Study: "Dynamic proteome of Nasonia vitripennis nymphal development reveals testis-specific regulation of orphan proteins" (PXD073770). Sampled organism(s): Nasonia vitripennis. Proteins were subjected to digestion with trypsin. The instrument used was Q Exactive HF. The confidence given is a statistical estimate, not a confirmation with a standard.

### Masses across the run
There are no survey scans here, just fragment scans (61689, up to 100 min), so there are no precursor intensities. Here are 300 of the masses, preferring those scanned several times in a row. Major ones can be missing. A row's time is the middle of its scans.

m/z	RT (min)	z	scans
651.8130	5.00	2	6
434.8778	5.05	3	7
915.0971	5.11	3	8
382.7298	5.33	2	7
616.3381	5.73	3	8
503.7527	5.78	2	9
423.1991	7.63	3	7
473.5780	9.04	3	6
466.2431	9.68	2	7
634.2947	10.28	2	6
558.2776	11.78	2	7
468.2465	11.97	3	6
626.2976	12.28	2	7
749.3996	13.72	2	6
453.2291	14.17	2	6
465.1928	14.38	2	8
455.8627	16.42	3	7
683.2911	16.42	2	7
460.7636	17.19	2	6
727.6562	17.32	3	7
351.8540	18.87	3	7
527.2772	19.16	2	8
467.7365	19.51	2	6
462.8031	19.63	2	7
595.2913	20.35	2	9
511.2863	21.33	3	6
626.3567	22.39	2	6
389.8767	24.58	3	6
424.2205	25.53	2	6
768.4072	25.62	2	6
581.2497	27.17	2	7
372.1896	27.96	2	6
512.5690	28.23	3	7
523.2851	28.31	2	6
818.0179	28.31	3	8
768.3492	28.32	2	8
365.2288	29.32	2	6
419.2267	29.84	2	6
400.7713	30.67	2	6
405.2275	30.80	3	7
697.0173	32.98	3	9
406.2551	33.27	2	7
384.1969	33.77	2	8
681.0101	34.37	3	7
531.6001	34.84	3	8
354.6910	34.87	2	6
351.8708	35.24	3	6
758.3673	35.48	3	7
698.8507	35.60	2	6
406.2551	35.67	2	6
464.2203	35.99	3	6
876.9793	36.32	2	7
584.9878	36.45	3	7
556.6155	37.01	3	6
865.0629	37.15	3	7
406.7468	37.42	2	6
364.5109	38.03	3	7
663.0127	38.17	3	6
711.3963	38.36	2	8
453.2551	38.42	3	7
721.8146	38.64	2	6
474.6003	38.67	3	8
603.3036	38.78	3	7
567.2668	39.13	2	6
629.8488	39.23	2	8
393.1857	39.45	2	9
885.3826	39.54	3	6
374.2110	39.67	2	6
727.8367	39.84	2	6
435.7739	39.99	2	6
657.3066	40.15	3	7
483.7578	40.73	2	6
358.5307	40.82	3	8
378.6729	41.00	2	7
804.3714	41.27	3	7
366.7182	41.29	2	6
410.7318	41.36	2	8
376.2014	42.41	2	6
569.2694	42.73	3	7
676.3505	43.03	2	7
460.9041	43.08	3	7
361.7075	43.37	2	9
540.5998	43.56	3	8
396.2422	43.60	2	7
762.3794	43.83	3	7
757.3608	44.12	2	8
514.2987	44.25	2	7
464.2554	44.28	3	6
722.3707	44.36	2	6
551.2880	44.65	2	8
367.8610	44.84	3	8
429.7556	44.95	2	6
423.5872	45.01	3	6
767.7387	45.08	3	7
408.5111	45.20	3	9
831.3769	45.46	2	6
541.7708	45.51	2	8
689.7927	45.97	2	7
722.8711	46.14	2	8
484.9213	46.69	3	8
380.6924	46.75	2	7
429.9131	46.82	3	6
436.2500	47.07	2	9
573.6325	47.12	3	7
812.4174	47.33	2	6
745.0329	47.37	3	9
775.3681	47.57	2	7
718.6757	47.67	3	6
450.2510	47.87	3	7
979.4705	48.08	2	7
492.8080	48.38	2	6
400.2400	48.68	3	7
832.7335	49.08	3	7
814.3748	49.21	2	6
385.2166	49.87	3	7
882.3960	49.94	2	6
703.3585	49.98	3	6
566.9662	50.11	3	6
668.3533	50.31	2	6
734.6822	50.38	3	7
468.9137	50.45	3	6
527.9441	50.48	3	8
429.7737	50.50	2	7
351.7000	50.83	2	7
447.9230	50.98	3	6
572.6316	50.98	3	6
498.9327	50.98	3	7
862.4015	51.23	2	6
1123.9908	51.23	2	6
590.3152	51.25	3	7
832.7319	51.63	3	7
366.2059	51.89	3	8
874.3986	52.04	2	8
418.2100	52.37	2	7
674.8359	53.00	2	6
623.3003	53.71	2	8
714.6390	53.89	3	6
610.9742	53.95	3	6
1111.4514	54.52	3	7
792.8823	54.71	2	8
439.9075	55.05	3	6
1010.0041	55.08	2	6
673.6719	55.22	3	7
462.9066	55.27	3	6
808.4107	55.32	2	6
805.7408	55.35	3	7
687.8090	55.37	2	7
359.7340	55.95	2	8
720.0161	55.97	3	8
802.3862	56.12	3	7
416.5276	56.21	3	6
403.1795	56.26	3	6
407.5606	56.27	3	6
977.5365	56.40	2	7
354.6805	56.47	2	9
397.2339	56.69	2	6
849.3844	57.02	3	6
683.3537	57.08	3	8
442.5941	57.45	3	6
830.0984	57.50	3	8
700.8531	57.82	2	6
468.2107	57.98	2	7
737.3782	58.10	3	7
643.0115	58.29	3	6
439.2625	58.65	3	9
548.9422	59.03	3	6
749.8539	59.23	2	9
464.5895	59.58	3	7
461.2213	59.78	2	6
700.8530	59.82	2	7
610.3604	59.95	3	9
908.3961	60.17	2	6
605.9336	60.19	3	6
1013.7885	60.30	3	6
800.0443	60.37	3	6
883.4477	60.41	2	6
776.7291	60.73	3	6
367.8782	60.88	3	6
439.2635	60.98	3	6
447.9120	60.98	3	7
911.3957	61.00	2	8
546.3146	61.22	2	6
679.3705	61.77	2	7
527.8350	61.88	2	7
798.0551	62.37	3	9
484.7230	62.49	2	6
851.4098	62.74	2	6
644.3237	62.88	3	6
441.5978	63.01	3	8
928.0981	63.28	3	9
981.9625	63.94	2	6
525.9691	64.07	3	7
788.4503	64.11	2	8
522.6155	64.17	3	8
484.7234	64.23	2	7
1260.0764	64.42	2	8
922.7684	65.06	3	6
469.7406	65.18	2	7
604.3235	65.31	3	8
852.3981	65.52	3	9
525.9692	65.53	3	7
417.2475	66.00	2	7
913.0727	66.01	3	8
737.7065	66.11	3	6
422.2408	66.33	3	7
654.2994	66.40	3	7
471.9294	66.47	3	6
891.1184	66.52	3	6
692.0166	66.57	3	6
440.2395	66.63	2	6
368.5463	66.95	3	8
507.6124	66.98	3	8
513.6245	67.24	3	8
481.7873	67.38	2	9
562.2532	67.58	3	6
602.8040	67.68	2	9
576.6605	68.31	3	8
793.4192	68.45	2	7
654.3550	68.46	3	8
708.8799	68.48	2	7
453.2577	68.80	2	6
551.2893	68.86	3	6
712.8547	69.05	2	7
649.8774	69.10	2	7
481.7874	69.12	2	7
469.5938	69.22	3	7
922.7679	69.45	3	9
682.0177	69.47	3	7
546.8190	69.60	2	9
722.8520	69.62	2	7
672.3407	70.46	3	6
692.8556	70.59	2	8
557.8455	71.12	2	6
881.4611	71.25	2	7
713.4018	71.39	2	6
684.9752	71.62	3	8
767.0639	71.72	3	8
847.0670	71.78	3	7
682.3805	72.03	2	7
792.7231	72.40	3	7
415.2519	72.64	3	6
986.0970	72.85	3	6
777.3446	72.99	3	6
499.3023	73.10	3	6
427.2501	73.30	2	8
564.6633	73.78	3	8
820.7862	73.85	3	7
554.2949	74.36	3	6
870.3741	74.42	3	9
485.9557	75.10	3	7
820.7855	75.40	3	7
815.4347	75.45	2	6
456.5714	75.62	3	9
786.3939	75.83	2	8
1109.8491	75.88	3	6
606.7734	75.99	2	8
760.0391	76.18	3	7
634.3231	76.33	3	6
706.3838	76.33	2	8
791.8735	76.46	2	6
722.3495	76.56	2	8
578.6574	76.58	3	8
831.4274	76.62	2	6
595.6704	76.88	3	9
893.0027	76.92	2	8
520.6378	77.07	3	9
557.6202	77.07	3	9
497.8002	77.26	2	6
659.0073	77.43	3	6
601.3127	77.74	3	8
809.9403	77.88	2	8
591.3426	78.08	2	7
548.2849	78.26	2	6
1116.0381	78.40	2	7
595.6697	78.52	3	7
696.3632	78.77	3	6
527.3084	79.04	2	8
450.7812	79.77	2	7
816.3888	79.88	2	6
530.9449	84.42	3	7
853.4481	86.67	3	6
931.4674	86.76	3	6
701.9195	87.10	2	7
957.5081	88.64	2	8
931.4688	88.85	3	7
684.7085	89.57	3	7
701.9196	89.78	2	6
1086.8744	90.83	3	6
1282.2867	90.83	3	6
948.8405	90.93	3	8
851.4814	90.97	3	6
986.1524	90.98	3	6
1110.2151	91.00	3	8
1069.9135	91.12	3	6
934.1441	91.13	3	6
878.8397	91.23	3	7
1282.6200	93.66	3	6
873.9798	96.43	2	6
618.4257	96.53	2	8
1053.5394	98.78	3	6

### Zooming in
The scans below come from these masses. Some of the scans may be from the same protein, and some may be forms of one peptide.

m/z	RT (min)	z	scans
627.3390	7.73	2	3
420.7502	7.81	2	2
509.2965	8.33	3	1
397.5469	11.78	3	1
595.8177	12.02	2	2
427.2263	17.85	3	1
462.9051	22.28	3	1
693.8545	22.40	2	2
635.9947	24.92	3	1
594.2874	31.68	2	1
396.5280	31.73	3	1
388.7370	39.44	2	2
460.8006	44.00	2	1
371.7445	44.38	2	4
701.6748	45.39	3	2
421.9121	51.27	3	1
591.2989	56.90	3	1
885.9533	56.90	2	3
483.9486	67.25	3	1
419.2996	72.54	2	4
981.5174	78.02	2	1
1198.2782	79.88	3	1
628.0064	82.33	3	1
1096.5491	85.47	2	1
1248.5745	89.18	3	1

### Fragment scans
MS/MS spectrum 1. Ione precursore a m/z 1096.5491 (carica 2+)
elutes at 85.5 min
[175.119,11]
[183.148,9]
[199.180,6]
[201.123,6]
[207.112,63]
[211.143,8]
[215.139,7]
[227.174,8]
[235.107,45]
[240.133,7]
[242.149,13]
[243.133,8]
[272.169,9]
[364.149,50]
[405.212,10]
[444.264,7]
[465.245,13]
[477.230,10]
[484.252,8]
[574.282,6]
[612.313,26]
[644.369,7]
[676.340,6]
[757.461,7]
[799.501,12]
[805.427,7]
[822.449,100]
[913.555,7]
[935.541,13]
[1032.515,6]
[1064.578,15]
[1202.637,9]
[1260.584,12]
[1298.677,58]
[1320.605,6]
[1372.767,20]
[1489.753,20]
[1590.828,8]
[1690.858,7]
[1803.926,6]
Best match: IQYIIDANPEGTWEDWIK via the M+1 peak - uncertain
Source protein: Xanthine dehydrogenase (A0A7M7H8C1), if the peptide is right
Ions assigned:
| m/z | ion |
|---|---|
| 242.15 | b2 |
| 1260.58 | y10 |
| 405.21 | b3 |

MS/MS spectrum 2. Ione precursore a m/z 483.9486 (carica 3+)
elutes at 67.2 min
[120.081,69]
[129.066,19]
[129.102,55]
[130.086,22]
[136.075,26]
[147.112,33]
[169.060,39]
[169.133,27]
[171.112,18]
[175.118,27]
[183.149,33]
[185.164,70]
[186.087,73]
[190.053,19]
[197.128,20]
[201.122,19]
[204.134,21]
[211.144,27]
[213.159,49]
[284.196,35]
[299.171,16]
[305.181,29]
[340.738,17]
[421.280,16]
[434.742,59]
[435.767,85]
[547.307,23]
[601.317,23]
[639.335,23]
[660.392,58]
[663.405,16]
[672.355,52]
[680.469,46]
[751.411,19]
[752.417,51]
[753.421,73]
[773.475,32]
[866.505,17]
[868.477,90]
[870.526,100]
Best match: GQLVALPVAFAAHR - probable
Source protein: Xanthine dehydrogenase (A0A7M7H8C1)
Ions assigned:
| m/z | ion |
|---|---|
| 868.48 | y8 |
| 186.09 | b2 |
| 120.08 | Imm-F |
| 434.74 | y8(2+) |
| 672.36 | y6 |
| 169.06 | b2-NH3 |
| 284.20 | int. LVA |
| 175.12 | y1 |
| 601.32 | y5 |
| 299.17 | b3 |

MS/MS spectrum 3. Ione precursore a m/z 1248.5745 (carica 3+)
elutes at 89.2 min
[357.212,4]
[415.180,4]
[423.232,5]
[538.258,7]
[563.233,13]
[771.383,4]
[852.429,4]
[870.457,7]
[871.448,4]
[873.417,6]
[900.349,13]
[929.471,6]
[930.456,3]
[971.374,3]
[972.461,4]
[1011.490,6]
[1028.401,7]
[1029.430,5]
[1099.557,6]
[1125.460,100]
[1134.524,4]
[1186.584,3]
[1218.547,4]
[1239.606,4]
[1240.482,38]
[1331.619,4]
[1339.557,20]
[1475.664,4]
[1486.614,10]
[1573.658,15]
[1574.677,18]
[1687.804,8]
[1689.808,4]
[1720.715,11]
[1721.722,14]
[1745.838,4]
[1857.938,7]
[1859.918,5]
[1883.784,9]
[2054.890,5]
Best match: no reliable match

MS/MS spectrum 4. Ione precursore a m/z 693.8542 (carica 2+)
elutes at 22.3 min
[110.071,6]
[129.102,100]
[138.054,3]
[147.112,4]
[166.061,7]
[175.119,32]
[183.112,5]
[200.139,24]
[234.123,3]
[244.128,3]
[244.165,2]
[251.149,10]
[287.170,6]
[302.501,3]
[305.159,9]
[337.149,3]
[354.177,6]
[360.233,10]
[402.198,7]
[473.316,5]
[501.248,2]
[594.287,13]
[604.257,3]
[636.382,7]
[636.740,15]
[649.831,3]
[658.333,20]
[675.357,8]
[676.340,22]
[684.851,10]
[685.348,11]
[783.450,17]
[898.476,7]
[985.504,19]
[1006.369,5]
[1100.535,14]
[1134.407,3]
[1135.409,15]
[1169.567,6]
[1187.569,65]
Best match: AKSDSDFYIGKR - secure
Source protein: Large ribosomal subunit protein eL33 (A0A7M7QF19)
Ions assigned:
| m/z | ion |
|---|---|
| 1187.57 | y10 |
| 175.12 | y1 |
| 200.14 | b2 |
| 658.33 | y11(2+) |
| 985.50 | y8 |
| 783.45 | y6 |
| 1100.54 | y9 |
| 594.29 | y10(2+) |
| 685.35 | precursor-H2O(2+) 13C |
| 684.85 | precursor-H2O(2+) |
| 360.23 | y3 |
| 402.20 | b4 |
| 898.48 | y7 |
| 636.38 | y5 |
| 287.17 | b3 |
| 1169.57 | y10-H2O |
| 473.32 | y4 |
| 183.11 | b2-NH3 |
| 604.26 | b6 |

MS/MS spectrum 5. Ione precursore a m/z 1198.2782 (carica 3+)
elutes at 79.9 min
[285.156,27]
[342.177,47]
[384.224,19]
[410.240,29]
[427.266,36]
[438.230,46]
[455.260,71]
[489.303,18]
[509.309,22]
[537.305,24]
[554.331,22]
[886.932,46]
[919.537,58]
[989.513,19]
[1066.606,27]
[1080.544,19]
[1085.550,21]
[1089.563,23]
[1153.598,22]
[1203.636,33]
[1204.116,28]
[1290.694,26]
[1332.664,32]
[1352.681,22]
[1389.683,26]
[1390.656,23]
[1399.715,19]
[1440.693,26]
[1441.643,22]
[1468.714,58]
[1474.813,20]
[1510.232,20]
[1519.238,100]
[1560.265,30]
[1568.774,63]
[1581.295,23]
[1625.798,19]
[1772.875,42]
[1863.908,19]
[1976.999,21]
Best match: AVGNIVTGTDEQTQTVLNC[Carbamidomethyl]DALSHFPNLLTHPK via the M+2 peak - probable
Source protein: Importin subunit alpha (A0A7M7Q0I1)
Ions assigned:
| m/z | ion |
|---|---|
| 1519.24 | y27(2+) |
| 455.26 | b5 |
| 1568.77 | y28(2+) |
| 1468.71 | y26(2+) |
| 919.54 | y8 |
| 342.18 | b4 |
| 438.23 | b5-NH3 |
| 427.27 | a5 |
| 1560.27 | y28-NH3(2+) |
| 285.16 | int. GNI |
| 1066.61 | y9 |
| 1389.68 | y24(2+) |
| 1290.69 | y11 |
| 537.31 | b6-NH3 |
| 554.33 | b6 |
| 1977.00 | y17 |
| 1510.23 | y27-H2O(2+) |
| 1474.81 | y13 |
| 384.22 | int. VGNI |
| 1080.54 | y19-NH3(2+) |
| 1863.91 | y16 |

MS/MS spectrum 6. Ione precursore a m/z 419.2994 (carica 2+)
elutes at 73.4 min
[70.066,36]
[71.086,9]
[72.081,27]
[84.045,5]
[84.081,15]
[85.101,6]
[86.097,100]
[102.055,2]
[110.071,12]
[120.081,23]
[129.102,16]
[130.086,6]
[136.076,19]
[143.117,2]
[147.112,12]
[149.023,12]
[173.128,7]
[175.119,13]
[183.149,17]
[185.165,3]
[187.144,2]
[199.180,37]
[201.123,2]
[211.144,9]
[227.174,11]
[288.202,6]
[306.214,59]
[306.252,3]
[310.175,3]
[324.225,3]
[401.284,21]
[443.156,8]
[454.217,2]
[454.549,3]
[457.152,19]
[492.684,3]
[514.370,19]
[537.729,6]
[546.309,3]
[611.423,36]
Best match: LLPLIIR - favoured; alternatively IIPILLR - outside chance
These differ only by I and L, which have the same mass.
Source protein: Importin subunit alpha (A0A7M7Q0I1), if the peptide is right
Ions assigned, assuming the first:
| m/z | ion |
|---|---|
| 86.10 | Imm-L/I |
| 306.21 | y5(2+) |
| 199.18 | a2 |
| 611.42 | y5 |
| 70.07 | Imm-P |
| 401.28 | y3 |
| 514.37 | y4 |
| 183.15 | int. LP-CO |
| 175.12 | y1 |
| 227.17 | b2 |
| 211.14 | int. LP |
| 288.20 | y2 |
| 324.23 | b3 |

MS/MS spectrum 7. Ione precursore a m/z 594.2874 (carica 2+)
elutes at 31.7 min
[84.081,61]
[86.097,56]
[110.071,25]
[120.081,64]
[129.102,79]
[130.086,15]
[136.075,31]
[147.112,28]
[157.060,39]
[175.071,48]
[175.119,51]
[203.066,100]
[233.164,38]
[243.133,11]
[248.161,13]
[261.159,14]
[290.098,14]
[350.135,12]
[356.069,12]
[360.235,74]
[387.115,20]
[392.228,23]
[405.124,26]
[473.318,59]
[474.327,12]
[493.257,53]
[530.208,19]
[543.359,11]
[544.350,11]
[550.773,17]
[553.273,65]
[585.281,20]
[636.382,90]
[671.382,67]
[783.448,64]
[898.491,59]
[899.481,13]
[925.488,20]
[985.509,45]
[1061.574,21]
Relative to scan 4, this peptide measures about 199.13 Da lighter. Recurring here: scan 4's y1, y3, y4, y5, y6 and y8. Moved by the same mass: scan 4's b4 to 203.07 (b2 here), b6 to 405.12 (b4 here).
Best match: SDSDFYIGKR - secure
Source protein: Large ribosomal subunit protein eL33 (A0A7M7QF19)
Ions assigned:
| m/z | ion |
|---|---|
| 203.07 | b2 |
| 636.38 | y5 |
| 360.24 | y3 |
| 783.45 | y6 |
| 120.08 | Imm-F |
| 84.08 | Imm-K-NH3 |
| 473.32 | y4 |
| 86.10 | Imm-L/I |
| 493.26 | y8(2+) |
| 175.12 | y1 |
| 175.07 | a2 |
| 985.51 | y8 |
| 136.08 | Imm-Y |
| 405.12 | b4 |
| 392.23 | y6(2+) |
| 585.28 | precursor-H2O(2+) |
| 387.12 | b4-H2O |
| 550.77 | y9(2+) |
| 290.10 | b3 |
| 350.14 | int. SDF |

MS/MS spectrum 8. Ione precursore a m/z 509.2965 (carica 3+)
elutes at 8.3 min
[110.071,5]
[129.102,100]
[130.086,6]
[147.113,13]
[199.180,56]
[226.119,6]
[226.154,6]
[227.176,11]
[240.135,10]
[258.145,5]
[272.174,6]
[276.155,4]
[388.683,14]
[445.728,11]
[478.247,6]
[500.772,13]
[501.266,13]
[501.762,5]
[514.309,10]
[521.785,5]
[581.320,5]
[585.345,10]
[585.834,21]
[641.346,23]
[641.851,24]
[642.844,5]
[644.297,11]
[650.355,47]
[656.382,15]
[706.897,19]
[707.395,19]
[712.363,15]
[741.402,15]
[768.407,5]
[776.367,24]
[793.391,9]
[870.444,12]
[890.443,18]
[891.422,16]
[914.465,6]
Best match: LIEKKEEAANRPK - secure
Source protein: Endophilin-A (A0A7M7Q316)
Ions assigned:
| m/z | ion |
|---|---|
| 129.10 | y1-H2O |
| 199.18 | a2 |
| 650.36 | y11(2+) |
| 641.85 | b11(2+) |
| 641.35 | y11-H2O(2+) |
| 585.83 | y10(2+) |
| 707.40 | y12(2+) 13C |
| 706.90 | y12(2+) |
| 656.38 | y6 |
| 147.11 | y1 |
| 227.18 | b2 |
| 514.31 | y4 |
| 240.14 | int. EK-H2O |
| 585.35 | y5 |
| 226.15 | y2-H2O |
| 130.09 | y1-NH3 |
| 914.47 | y8 |
| 521.79 | y9(2+) |
| 768.41 | y7-NH3 |
| 258.15 | int. EK |

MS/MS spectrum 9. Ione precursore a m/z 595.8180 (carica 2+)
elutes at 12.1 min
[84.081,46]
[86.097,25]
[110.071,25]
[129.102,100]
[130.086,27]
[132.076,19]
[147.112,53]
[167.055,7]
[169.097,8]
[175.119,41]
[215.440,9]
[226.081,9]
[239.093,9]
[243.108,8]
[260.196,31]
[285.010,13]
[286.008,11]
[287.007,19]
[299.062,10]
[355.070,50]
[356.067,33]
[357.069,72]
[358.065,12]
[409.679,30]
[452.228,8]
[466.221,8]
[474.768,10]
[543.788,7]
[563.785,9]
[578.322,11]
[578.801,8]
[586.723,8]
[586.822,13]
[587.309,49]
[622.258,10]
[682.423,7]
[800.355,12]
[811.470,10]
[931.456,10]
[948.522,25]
Best match: NQHEHTALLK - secure
Source protein: Large ribosomal subunit protein eL33 (A0A7M7QF19)
Ions assigned:
| m/z | ion |
|---|---|
| 129.10 | y1-H2O |
| 147.11 | y1 |
| 587.31 | precursor-NH3(2+) |
| 84.08 | Imm-K-NH3 |
| 260.20 | y2 |
| 409.68 | b7(2+) |
| 130.09 | y1-NH3 |
| 110.07 | Imm-H |
| 948.52 | y8 |
| 86.10 | Imm-L/I |
| 474.77 | y8(2+) |
| 811.47 | y7 |
| 226.08 | b2-NH3 |
| 466.22 | b8(2+) |
| 243.11 | b2 |
| 682.42 | y6 |

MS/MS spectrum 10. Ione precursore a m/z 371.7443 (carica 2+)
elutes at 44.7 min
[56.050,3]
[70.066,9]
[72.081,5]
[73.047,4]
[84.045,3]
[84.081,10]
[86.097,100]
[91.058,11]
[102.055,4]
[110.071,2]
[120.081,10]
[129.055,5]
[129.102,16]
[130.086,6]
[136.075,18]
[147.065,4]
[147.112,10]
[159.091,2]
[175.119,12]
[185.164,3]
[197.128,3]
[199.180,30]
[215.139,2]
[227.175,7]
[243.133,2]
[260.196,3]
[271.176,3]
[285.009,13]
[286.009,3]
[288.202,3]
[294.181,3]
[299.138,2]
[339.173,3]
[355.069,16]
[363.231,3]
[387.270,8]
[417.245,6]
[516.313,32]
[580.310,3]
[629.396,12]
Best match: LINAIAK - uncertain
Source protein: Aminotransferase class I/classII large domain-containing protein (A0A7M7Q0M7), if the peptide is right
Ions assigned:
| m/z | ion |
|---|---|
| 86.10 | Imm-L/I |
| 516.31 | y5 |
| 199.18 | a2 |
| 129.10 | y1-H2O |
| 629.40 | y6 |
| 84.08 | Imm-K-NH3 |
| 147.11 | y1 |
| 227.18 | b2 |
| 130.09 | y1-NH3 |
| 363.23 | precursor-NH3(2+) |

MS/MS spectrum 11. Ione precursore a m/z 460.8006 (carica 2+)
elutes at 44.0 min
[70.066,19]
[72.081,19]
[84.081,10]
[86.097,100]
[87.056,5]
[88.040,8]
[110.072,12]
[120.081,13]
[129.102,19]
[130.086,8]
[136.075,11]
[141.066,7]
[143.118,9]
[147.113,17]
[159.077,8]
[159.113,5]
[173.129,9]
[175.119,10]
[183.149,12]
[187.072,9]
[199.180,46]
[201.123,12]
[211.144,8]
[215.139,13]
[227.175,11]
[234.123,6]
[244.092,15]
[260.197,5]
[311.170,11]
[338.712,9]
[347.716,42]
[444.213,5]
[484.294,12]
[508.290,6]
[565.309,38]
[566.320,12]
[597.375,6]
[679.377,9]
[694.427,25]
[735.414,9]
Best match: LIPLLSHK - secure
Source protein: Importin subunit alpha (A0A7M7Q0I1)
Ions assigned:
| m/z | ion |
|---|---|
| 86.10 | Imm-L/I |
| 199.18 | a2 |
| 347.72 | y6(2+) |
| 694.43 | y6 |
| 70.07 | Imm-P |
| 129.10 | y1-H2O |
| 147.11 | y1 |
| 484.29 | y4 |
| 201.12 | int. LS |
| 110.07 | Imm-H |
| 183.15 | int. IP-CO |
| 227.18 | b2 |
| 84.08 | Imm-K-NH3 |
| 173.13 | int. LS-CO |
| 338.71 | y6-H2O(2+) |
| 130.09 | y1-NH3 |
| 211.14 | int. IP |
| 597.38 | y5 |
Probable co-eluting peptide: ADGLGGLYR, charge 2, m/z 461.24; its peaks: y1 175.12, b2 187.07, b3 244.09, y4 508.29, y5 565.31, y7 735.41

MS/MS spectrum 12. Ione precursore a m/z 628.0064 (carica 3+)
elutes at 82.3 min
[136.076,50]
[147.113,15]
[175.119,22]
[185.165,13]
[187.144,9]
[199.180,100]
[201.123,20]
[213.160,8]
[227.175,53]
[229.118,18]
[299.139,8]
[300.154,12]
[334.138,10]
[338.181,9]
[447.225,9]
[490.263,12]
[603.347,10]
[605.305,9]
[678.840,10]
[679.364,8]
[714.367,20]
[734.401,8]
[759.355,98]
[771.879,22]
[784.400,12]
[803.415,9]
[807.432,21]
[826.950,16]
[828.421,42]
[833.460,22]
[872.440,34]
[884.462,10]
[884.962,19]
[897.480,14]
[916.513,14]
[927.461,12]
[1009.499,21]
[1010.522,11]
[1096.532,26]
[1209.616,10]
Best match: ILLDAFLSHLPNC[Carbamidomethyl]VNR - secure
Source protein: Regulator of nonsense transcripts 2 (A0A7M7IN03)
Ions assigned:
| m/z | ion |
|---|---|
| 199.18 | a2 |
| 759.36 | y6 |
| 227.18 | b2 |
| 828.42 | y14(2+) |
| 872.44 | y7 |
| 1096.53 | y9 |
| 771.88 | y13(2+) |
| 175.12 | y1 |
| 1009.50 | y8 |
| 714.37 | y12(2+) |
| 201.12 | int. LS |
| 884.96 | y15(2+) |
| 229.12 | int. LD |
| 300.15 | int. LDA |
| 1209.62 | y10 |
| 334.14 | int. DAF |
| 678.84 | y11(2+) |
| 338.18 | int. LSH |
| 447.23 | int. LDAF |
| 605.31 | y10(2+) |

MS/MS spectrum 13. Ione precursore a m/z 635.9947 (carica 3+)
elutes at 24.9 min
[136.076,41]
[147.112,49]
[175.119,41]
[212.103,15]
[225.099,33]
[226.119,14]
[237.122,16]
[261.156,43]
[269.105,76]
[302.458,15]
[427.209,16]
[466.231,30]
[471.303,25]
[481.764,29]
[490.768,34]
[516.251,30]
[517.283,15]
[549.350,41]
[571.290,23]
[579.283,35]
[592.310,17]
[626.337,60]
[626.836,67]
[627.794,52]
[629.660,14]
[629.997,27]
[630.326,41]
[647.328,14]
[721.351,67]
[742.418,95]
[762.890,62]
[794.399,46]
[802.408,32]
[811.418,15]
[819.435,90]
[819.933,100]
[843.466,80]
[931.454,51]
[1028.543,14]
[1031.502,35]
Best match: MHITYREDKNLTGTAR - probable
Source protein: Casein kinase I isoform alpha (100114338, A0A7M6UG30)
Ions assigned:
| m/z | ion |
|---|---|
| 819.93 | y14(2+) 13C |
| 819.44 | y14(2+) |
| 843.47 | y8-NH3 |
| 269.11 | b2 |
| 762.89 | y13(2+) |
| 931.45 | b7 |
| 136.08 | Imm-Y |
| 175.12 | y1 |
| 630.33 | precursor-NH3(3+) |
| 579.28 | b9-NH3(2+) |
| 802.41 | b6 |
| 466.23 | b7(2+) |
| 630.00 | precursor-H2O(3+) |
| 592.31 | y15(3+) |

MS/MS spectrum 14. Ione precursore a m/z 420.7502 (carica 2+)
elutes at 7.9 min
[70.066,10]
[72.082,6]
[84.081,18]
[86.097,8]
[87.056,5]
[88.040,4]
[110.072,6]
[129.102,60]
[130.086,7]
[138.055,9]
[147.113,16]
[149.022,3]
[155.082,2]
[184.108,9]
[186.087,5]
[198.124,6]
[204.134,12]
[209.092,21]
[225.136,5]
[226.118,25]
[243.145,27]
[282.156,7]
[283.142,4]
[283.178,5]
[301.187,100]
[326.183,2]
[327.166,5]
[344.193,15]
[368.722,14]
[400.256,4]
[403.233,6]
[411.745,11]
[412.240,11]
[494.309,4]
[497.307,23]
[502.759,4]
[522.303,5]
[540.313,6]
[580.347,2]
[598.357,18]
Best match: NKTPVPGK - secure
Source protein: Large ribosomal subunit protein eL33 (A0A7M7QF19)
Ions assigned:
| m/z | ion |
|---|---|
| 301.19 | y3 |
| 129.10 | y1-H2O |
| 243.15 | b2 |
| 226.12 | b2-NH3 |
| 497.31 | y5 |
| 598.36 | y6 |
| 84.08 | Imm-K-NH3 |
| 147.11 | y1 |
| 344.19 | b3 |
| 204.13 | y2 |
| 412.24 | precursor-NH3(2+) |
| 411.75 | precursor-H2O(2+) |
| 70.07 | Imm-P |
| 130.09 | y1-NH3 |
| 72.08 | Imm-V |
| 540.31 | b5 |
| 283.18 | y3-H2O |
| 522.30 | b5-H2O |
| 327.17 | b3-NH3 |
| 225.14 | b2-H2O |
| 87.06 | a1 |
| 400.26 | y4 |
| 155.08 | int. PG |
| 326.18 | b3-H2O |
| 580.35 | y6-H2O |

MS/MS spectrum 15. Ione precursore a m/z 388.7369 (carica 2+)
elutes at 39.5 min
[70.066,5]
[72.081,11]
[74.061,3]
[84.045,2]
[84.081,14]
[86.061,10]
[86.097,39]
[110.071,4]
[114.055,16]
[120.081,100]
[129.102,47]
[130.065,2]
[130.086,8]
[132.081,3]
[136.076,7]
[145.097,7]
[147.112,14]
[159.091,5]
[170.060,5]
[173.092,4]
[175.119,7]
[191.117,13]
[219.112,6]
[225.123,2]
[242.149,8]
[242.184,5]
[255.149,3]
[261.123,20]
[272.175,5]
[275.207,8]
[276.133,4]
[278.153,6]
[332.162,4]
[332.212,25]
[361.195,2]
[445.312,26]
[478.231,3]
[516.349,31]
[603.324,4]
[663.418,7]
Best match: [Acetyl]-AFAGLKK - secure
Source protein: Endophilin-A (A0A7M7Q316)
Ions assigned:
| m/z | ion |
|---|---|
| 120.08 | Imm-F |
| 129.10 | y1-H2O |
| 86.10 | Imm-L/I |
| 516.35 | y5 |
| 445.31 | y4 |
| 332.21 | y6(2+) |
| 261.12 | b2 |
| 114.06 | b1 |
| 84.08 | Imm-K-NH3 |
| 147.11 | y1 |
| 191.12 | int. FA-CO |
| 86.06 | a1 |
| 130.09 | y1-NH3 |
| 275.21 | y2 |
| 242.15 | int. AGL |
| 663.42 | y6 |
| 219.11 | int. FA |
| 242.18 | int. LK |
| 276.13 | int. FAG |
| 332.16 | b3 |

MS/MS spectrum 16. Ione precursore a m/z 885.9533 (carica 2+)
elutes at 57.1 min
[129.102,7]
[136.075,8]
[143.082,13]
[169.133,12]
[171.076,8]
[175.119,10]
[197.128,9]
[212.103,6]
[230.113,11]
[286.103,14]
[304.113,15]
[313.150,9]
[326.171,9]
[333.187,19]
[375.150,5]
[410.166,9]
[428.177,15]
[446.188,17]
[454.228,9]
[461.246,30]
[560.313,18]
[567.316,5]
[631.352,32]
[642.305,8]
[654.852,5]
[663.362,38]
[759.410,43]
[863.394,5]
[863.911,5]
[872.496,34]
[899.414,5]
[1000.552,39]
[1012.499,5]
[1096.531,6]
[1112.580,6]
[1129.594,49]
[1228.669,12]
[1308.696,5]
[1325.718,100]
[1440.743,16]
Best match: AASTDPVEQLQAVQSAR - secure
Source protein: Importin subunit alpha (A0A7M7Q0I1)
Ions assigned:
| m/z | ion |
|---|---|
| 1325.72 | y12 |
| 1129.59 | y10 |
| 759.41 | y7 |
| 1000.55 | y9 |
| 663.36 | y12(2+) |
| 872.50 | y8 |
| 631.35 | y6 |
| 461.25 | y4 |
| 333.19 | y3 |
| 560.31 | y5 |
| 446.19 | b5 |
| 1440.74 | y13 |
| 428.18 | b5-H2O |
| 304.11 | int. STD |
| 286.10 | int. STD-H2O |
| 143.08 | b2 |
| 1228.67 | y11 |
| 169.13 | int. PV-CO |
| 230.11 | b3 |
| 175.12 | y1 |
| 454.23 | int. PVEQ |
| 197.13 | int. PV |
| 326.17 | int. PVE |
| 313.15 | b4-H2O |
| 642.31 | b7 |
| 212.10 | b3-H2O |
| 1012.50 | b10 |
| 654.85 | y12-NH3(2+) |
| 375.15 | int. ASTD |
| 567.32 | int. PVEQL |
| 1308.70 | y12-NH3 |
| 899.41 | b9 |

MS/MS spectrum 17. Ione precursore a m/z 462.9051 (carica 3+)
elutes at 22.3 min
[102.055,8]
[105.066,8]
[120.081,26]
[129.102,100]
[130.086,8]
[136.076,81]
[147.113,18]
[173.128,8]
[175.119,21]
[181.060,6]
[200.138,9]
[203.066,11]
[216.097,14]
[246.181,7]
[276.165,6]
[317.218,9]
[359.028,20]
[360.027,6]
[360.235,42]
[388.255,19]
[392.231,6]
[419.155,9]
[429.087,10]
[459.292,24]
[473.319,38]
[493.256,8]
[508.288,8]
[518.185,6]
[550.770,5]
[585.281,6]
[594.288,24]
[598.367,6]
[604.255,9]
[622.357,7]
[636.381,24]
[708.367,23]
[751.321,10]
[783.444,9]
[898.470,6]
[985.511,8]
The same neutral mass as scan 4, in a different charge state and at about the same time. Recurring here: scan 4's y1, y3, y4, y5, y6, y7, y8 and y10(2+).
Best match: AKSDSDFYIGKR - secure
Source protein: Large ribosomal subunit protein eL33 (A0A7M7QF19)
Ions assigned:
| m/z | ion |
|---|---|
| 136.08 | Imm-Y |
| 360.24 | y3 |
| 473.32 | y4 |
| 120.08 | Imm-F |
| 594.29 | y10(2+) |
| 636.38 | y5 |
| 175.12 | y1 |
| 203.07 | int. SD |
| 751.32 | b7 |
| 604.26 | b6 |
| 783.44 | y6 |
| 200.14 | b2 |
| 493.26 | y8(2+) |
| 985.51 | y8 |
| 392.23 | y6(2+) |
| 585.28 | y10-H2O(2+) |
| 898.47 | y7 |
| 550.77 | y9(2+) |
Probable co-eluting peptide: EGDYAAAVK, charge 2, m/z 462.23; its peaks: y1 147.11, y2 246.18, y3 317.22, y4 388.26, y5 459.29, y6 622.36

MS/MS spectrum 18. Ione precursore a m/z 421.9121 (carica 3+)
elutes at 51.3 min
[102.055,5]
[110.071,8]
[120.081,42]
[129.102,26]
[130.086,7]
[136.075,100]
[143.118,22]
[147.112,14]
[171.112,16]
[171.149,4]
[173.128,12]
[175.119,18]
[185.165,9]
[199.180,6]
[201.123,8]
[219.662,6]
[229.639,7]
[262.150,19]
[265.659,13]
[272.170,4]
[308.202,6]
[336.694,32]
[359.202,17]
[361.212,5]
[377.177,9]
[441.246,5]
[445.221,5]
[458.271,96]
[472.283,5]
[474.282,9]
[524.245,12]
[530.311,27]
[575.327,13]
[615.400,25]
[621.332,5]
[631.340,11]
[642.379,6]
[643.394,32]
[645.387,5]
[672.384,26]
Best match: IRIM[Oxidation]LYPSRV - probable
Source protein: Large ribosomal subunit protein eL33 (A0A7M7QF19)
Ions assigned:
| m/z | ion |
|---|---|
| 136.08 | Imm-Y |
| 458.27 | y4 |
| 643.39 | b5 |
| 530.31 | b4 |
| 615.40 | a5 |
| 359.20 | y6-NH3(2+) |
| 265.66 | b4(2+) |
| 229.64 | y4(2+) |
| 441.25 | y4-NH3 |
| 621.33 | y5 |

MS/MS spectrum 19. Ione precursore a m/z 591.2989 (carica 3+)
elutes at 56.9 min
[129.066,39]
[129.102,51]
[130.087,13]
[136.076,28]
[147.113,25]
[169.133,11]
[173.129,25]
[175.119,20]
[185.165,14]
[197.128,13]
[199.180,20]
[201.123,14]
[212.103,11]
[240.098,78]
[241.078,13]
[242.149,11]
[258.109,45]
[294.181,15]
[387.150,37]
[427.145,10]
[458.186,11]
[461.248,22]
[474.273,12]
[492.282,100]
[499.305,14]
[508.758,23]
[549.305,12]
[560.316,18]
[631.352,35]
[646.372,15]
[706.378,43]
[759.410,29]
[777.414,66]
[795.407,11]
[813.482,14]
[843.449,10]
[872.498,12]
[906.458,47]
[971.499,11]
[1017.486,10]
Against scan 16, this peptide measures about 0.98 Da heavier. Recurring here: scan 16's y1, y4, y5, y6, y7 and y8.
Best match: AASTDPVEQ[Deamidated]LQAVQSAR - favoured; alternatively AASTDPVEQLQAVQSAR via the M+1 peak - outside chance
Either deamidation, or the instrument picked a heavier isotope.
Source protein: Importin subunit alpha (A0A7M7Q0I1)
Ions assigned, assuming the first:
| m/z | ion |
|---|---|
| 631.35 | y6 |
| 759.41 | y7 |
| 461.25 | y4 |
| 175.12 | y1 |
| 560.32 | y5 |
| 872.50 | y8 |
| 212.10 | b3-H2O |

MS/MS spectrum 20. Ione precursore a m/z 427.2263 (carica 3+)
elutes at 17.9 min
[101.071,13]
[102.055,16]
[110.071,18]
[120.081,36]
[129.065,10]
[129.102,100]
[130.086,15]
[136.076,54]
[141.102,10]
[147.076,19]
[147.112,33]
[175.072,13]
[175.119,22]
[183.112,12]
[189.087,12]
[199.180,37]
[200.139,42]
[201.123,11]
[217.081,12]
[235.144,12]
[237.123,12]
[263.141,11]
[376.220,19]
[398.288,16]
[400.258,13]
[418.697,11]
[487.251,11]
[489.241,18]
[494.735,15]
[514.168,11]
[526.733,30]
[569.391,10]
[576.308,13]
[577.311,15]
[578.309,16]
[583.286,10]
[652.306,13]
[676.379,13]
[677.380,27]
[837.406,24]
Best match: NLSKGEFQTQK - probable
Source protein: Importin subunit alpha (A0A7M7Q0I1)
Ions assigned:
| m/z | ion |
|---|---|
| 129.10 | y1-H2O |
| 200.14 | a2 |
| 120.08 | Imm-F |
| 147.11 | y1 |
| 837.41 | y7 |
| 376.22 | y3 |
| 102.06 | Imm-E |
| 130.09 | y1-NH3 |
| 494.74 | b9-NH3(2+) |
| 101.07 | Imm-Q |
| 487.25 | y4-NH3 |

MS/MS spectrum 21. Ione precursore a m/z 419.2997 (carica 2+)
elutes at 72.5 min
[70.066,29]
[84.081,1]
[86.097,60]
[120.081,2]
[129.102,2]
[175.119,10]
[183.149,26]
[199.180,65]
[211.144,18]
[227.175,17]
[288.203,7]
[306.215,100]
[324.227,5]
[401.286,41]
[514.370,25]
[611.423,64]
Best match: LLPLIIR - favoured; alternatively IIPILLR - outside chance
These differ only by I and L, which have the same mass.
Source protein: Importin subunit alpha (A0A7M7Q0I1), if the peptide is right
Ions assigned, assuming the first:
| m/z | ion |
|---|---|
| 306.22 | y5(2+) |
| 199.18 | a2 |
| 611.42 | y5 |
| 86.10 | Imm-L/I |
| 401.29 | y3 |
| 70.07 | Imm-P |
| 183.15 | int. LP-CO |
| 514.37 | y4 |
| 211.14 | int. LP |
| 227.18 | b2 |
| 175.12 | y1 |
| 288.20 | y2 |
| 324.23 | b3 |

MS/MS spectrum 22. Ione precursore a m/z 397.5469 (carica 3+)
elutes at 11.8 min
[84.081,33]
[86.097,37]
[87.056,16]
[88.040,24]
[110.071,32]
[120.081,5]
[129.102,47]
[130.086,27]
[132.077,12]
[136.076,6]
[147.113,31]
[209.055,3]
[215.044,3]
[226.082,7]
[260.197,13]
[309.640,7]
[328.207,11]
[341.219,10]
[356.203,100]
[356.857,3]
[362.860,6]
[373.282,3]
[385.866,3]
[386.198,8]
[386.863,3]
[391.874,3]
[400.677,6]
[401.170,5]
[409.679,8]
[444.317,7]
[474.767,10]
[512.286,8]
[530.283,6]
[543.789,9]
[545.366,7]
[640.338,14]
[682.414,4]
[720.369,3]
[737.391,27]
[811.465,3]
Same neutral mass as scan 9, at another charge and at about the same time. The peaks in common include that scan's b7(2+), y1, y2, y7 and y8(2+).
Best match: NQHEHTALLK - secure
Source protein: Large ribosomal subunit protein eL33 (A0A7M7QF19)
Ions assigned:
| m/z | ion |
|---|---|
| 129.10 | y1-H2O |
| 86.10 | Imm-L/I |
| 84.08 | Imm-K-NH3 |
| 110.07 | Imm-H |
| 147.11 | y1 |
| 130.09 | y1-NH3 |
| 87.06 | a1 |
| 260.20 | y2 |
| 474.77 | y8(2+) |
| 409.68 | b7(2+) |
| 545.37 | y5 |
| 226.08 | b2-NH3 |
| 444.32 | y4 |
| 530.28 | y9-NH3(2+) |
| 400.68 | b7-H2O(2+) |
| 401.17 | b7-NH3(2+) |
| 373.28 | y3 |
| 391.87 | precursor-NH3(3+) |
| 811.47 | y7 |

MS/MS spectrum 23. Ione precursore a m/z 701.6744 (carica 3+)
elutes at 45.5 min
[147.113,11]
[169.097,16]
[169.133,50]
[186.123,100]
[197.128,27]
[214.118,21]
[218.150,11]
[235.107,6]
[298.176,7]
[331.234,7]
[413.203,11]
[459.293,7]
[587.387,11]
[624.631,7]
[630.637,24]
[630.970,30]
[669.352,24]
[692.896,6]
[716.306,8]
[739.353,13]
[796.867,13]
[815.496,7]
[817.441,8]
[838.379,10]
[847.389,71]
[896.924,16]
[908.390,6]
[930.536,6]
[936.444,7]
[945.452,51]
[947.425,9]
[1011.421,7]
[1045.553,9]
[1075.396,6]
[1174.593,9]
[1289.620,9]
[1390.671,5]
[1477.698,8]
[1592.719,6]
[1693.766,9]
Best match: NVPVTDSTDEDDIDKQLAK - secure
Source protein: Importin subunit alpha (A0A7M7Q0I1)
Ions assigned:
| m/z | ion |
|---|---|
| 186.12 | a2 |
| 847.39 | y15(2+) |
| 945.45 | y17(2+) |
| 169.13 | int. VP-CO |
| 630.97 | y17(3+) 13C |
| 197.13 | int. VP |
| 630.64 | y17(3+) |
| 214.12 | b2 |
| 896.92 | y16(2+) |
| 739.35 | y13(2+) |
| 796.87 | y14(2+) |
| 147.11 | y1 |
| 413.20 | int. PVTD |
| 587.39 | y5 |
| 218.15 | y2 |
| 838.38 | y15-H2O(2+) |
| 1045.55 | y9 |
| 1289.62 | y11 |
| 1174.59 | y10 |
| 1693.77 | y15 |
| 1477.70 | y13 |
| 298.18 | int. PVT |
| 459.29 | y4 |
| 815.50 | y7 |
| 936.44 | y17-H2O(2+) |
| 331.23 | y3 |
| 1592.72 | y14 |
| 1390.67 | y12 |

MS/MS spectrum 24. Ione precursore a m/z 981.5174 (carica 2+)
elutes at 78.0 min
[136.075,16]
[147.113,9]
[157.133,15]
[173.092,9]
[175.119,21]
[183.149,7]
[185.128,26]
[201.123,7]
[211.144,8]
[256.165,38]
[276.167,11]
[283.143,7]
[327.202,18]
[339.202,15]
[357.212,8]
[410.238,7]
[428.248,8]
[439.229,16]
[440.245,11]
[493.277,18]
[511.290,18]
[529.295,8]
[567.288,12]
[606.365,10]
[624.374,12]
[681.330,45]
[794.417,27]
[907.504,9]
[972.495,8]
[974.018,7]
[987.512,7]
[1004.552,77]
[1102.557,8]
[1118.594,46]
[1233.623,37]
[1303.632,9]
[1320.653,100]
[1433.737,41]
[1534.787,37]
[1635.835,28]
Best match: ALAATTLSDNPLLNQYTR - secure
Source protein: Aminotransferase class I/classII large domain-containing protein (A0A7M7Q0M7)
Ions assigned:
| m/z | ion |
|---|---|
| 1320.65 | y11 |
| 1004.55 | y8 |
| 1118.59 | y9 |
| 681.33 | y5 |
| 1433.74 | y12 |
| 256.17 | b3 |
| 1233.62 | y10 |
| 1534.79 | y13 |
| 1635.84 | y14 |
| 794.42 | y6 |
| 185.13 | b2 |
| 175.12 | y1 |
| 327.20 | b4 |
| 511.29 | b6-H2O |
| 439.23 | y3 |
| 136.08 | Imm-Y |
| 157.13 | a2 |
| 624.37 | b7-H2O |
| 567.29 | y4 |
| 276.17 | y2 |
| 173.09 | int. AT |
| 1303.63 | y11-NH3 |
| 907.50 | y7 |
| 211.14 | int. PL |
| 357.21 | int. LAAT |
| 428.25 | b5 |
| 529.30 | b6 |
| 410.24 | b5-H2O |
| 201.12 | int. LS |
| 183.15 | int. PL-CO |

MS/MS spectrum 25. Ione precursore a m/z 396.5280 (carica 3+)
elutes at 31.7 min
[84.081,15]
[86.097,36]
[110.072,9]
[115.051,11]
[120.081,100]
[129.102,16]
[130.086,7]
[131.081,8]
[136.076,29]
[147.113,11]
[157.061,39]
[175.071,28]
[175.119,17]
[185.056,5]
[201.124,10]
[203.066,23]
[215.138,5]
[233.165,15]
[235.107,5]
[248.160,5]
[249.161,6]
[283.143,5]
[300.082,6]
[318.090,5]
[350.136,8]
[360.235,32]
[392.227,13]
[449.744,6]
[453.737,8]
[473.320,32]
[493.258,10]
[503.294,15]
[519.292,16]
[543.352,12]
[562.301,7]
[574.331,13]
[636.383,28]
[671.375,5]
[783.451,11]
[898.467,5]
The same neutral mass as scan 7, at another charge and at about the same time. Shared peaks include scan 7's b2, y1, y3, y4, y5, y6, y6(2+) and y8(2+).
Best match: SDSDFYIGKR - secure
Source protein: Large ribosomal subunit protein eL33 (A0A7M7QF19)
Ions assigned:
| m/z | ion |
|---|---|
| 120.08 | Imm-F |
| 86.10 | Imm-L/I |
| 360.24 | y3 |
| 473.32 | y4 |
| 136.08 | Imm-Y |
| 636.38 | y5 |
| 175.07 | a2 |
| 203.07 | b2 |
| 175.12 | y1 |
| 84.08 | Imm-K-NH3 |
| 392.23 | y6(2+) |
| 783.45 | y6 |
| 493.26 | y8(2+) |
| 350.14 | int. SDF |
| 449.74 | y7(2+) |
| 300.08 | int. DSD-H2O |
| 185.06 | b2-H2O |
| 318.09 | int. DSD |

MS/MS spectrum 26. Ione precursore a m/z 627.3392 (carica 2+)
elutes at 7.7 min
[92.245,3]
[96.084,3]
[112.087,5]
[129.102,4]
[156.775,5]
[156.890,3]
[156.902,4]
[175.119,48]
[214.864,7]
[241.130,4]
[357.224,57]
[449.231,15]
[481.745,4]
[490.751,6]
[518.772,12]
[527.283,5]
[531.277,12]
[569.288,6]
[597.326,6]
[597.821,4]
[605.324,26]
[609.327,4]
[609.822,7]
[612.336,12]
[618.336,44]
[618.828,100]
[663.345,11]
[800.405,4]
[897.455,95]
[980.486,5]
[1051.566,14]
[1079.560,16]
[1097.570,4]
Best match: VTRPHGTSGSVR - secure
Source protein: Large ribosomal subunit protein eL33 (A0A7M7QF19)
Ions assigned:
| m/z | ion |
|---|---|
| 618.83 | precursor-NH3(2+) |
| 897.46 | y9 |
| 357.22 | b3 |
| 175.12 | y1 |
| 618.34 | precursor-H2O(2+) |
| 1079.56 | b11 |
| 449.23 | y9(2+) |
| 1051.57 | a11 |
| 518.77 | y10-NH3(2+) |
| 531.28 | b11-H2O(2+) |
| 663.35 | y7 |
| 490.75 | b10(2+) |
| 569.29 | y11-NH3(2+) |
| 112.09 | Imm-R-NH3 |
| 527.28 | y10(2+) |
| 980.49 | b10 |
| 481.75 | b10-H2O(2+) |
| 800.41 | y8 |

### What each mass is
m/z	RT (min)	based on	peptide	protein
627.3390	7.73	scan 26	VTRPHGTSGSVR	Large ribosomal subunit protein eL33 (A0A7M7QF19)
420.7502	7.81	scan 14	NKTPVPGK	Large ribosomal subunit protein eL33 (A0A7M7QF19)
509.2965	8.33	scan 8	LIEKKEEAANRPK	Endophilin-A (A0A7M7Q316)
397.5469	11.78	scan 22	NQHEHTALLK	Large ribosomal subunit protein eL33 (A0A7M7QF19)
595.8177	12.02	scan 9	NQHEHTALLK	Large ribosomal subunit protein eL33 (A0A7M7QF19)
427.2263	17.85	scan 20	NLSKGEFQTQK	Importin subunit alpha (A0A7M7Q0I1)
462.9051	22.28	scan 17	AKSDSDFYIGKR	Large ribosomal subunit protein eL33 (A0A7M7QF19)
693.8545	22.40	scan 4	AKSDSDFYIGKR	Large ribosomal subunit protein eL33 (A0A7M7QF19)
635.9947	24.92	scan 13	MHITYREDKNLTGTAR	Casein kinase I isoform alpha (A0A7M6UG30)
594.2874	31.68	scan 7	SDSDFYIGKR	Large ribosomal subunit protein eL33 (A0A7M7QF19)
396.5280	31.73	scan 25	SDSDFYIGKR	Large ribosomal subunit protein eL33 (A0A7M7QF19)
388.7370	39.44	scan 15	[Acetyl]-AFAGLKK	Endophilin-A (A0A7M7Q316)
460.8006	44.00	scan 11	LIPLLSHK	Importin subunit alpha (A0A7M7Q0I1)
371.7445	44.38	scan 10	LINAIAK (only a guess)	Aminotransferase class I/classII large domain-containing protein (A0A7M7Q0M7), if the peptide is right
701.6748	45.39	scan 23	NVPVTDSTDEDDIDKQLAK	Importin subunit alpha (A0A7M7Q0I1)
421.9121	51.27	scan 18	IRIM[Oxidation]LYPSRV	Large ribosomal subunit protein eL33 (A0A7M7QF19)
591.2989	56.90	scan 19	AASTDPVEQ[Deamidated]LQAVQSAR (uncertain)	Importin subunit alpha (A0A7M7Q0I1)
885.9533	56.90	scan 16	AASTDPVEQLQAVQSAR	Importin subunit alpha (A0A7M7Q0I1)
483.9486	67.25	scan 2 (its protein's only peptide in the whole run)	GQLVALPVAFAAHR	Xanthine dehydrogenase (A0A7M7H8C1) (rests on one peptide)
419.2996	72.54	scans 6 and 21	LLPLIIR (uncertain)	Importin subunit alpha (A0A7M7Q0I1), if the peptide is right
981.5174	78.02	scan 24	ALAATTLSDNPLLNQYTR	Aminotransferase class I/classII large domain-containing protein (A0A7M7Q0M7)
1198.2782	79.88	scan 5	AVGNIVTGTDEQTQTVLNC[Carbamidomethyl]DALSHFPNLLTHPK via the M+2 peak	Importin subunit alpha (A0A7M7Q0I1)
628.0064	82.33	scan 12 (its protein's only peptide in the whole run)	ILLDAFLSHLPNC[Carbamidomethyl]VNR	Regulator of nonsense transcripts 2 (A0A7M7IN03) (rests on one peptide)
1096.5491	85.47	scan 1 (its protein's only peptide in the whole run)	IQYIIDANPEGTWEDWIK via the M+1 peak (only a guess)	Xanthine dehydrogenase (A0A7M7H8C1), if the peptide is right (rests on one peptide)
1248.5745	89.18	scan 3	not assigned	-

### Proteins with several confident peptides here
- Scans 4, 7, 9, 14, 17, 18, 22, 25 and 26: 6 peptides of Large ribosomal subunit protein eL33 (A0A7M7QF19). These scans cover residues 52-61, 67-78, 87-94, 108-119 and 135-144 of its 144 residues.
- Scans 5, 11, 16, 19, 20 and 23: 5 peptides of Importin subunit alpha (A0A7M7Q0I1). These scans cover residues 55-73, 83-99, 292-299, 310-342 and 379-389 of its 521 residues. Scans 6 and 21 may belong here too.
- Scans 8 and 15: 2 peptides of Endophilin-A (A0A7M7Q316). These scans cover residues 2-8 and 243-255 of its 389 residues.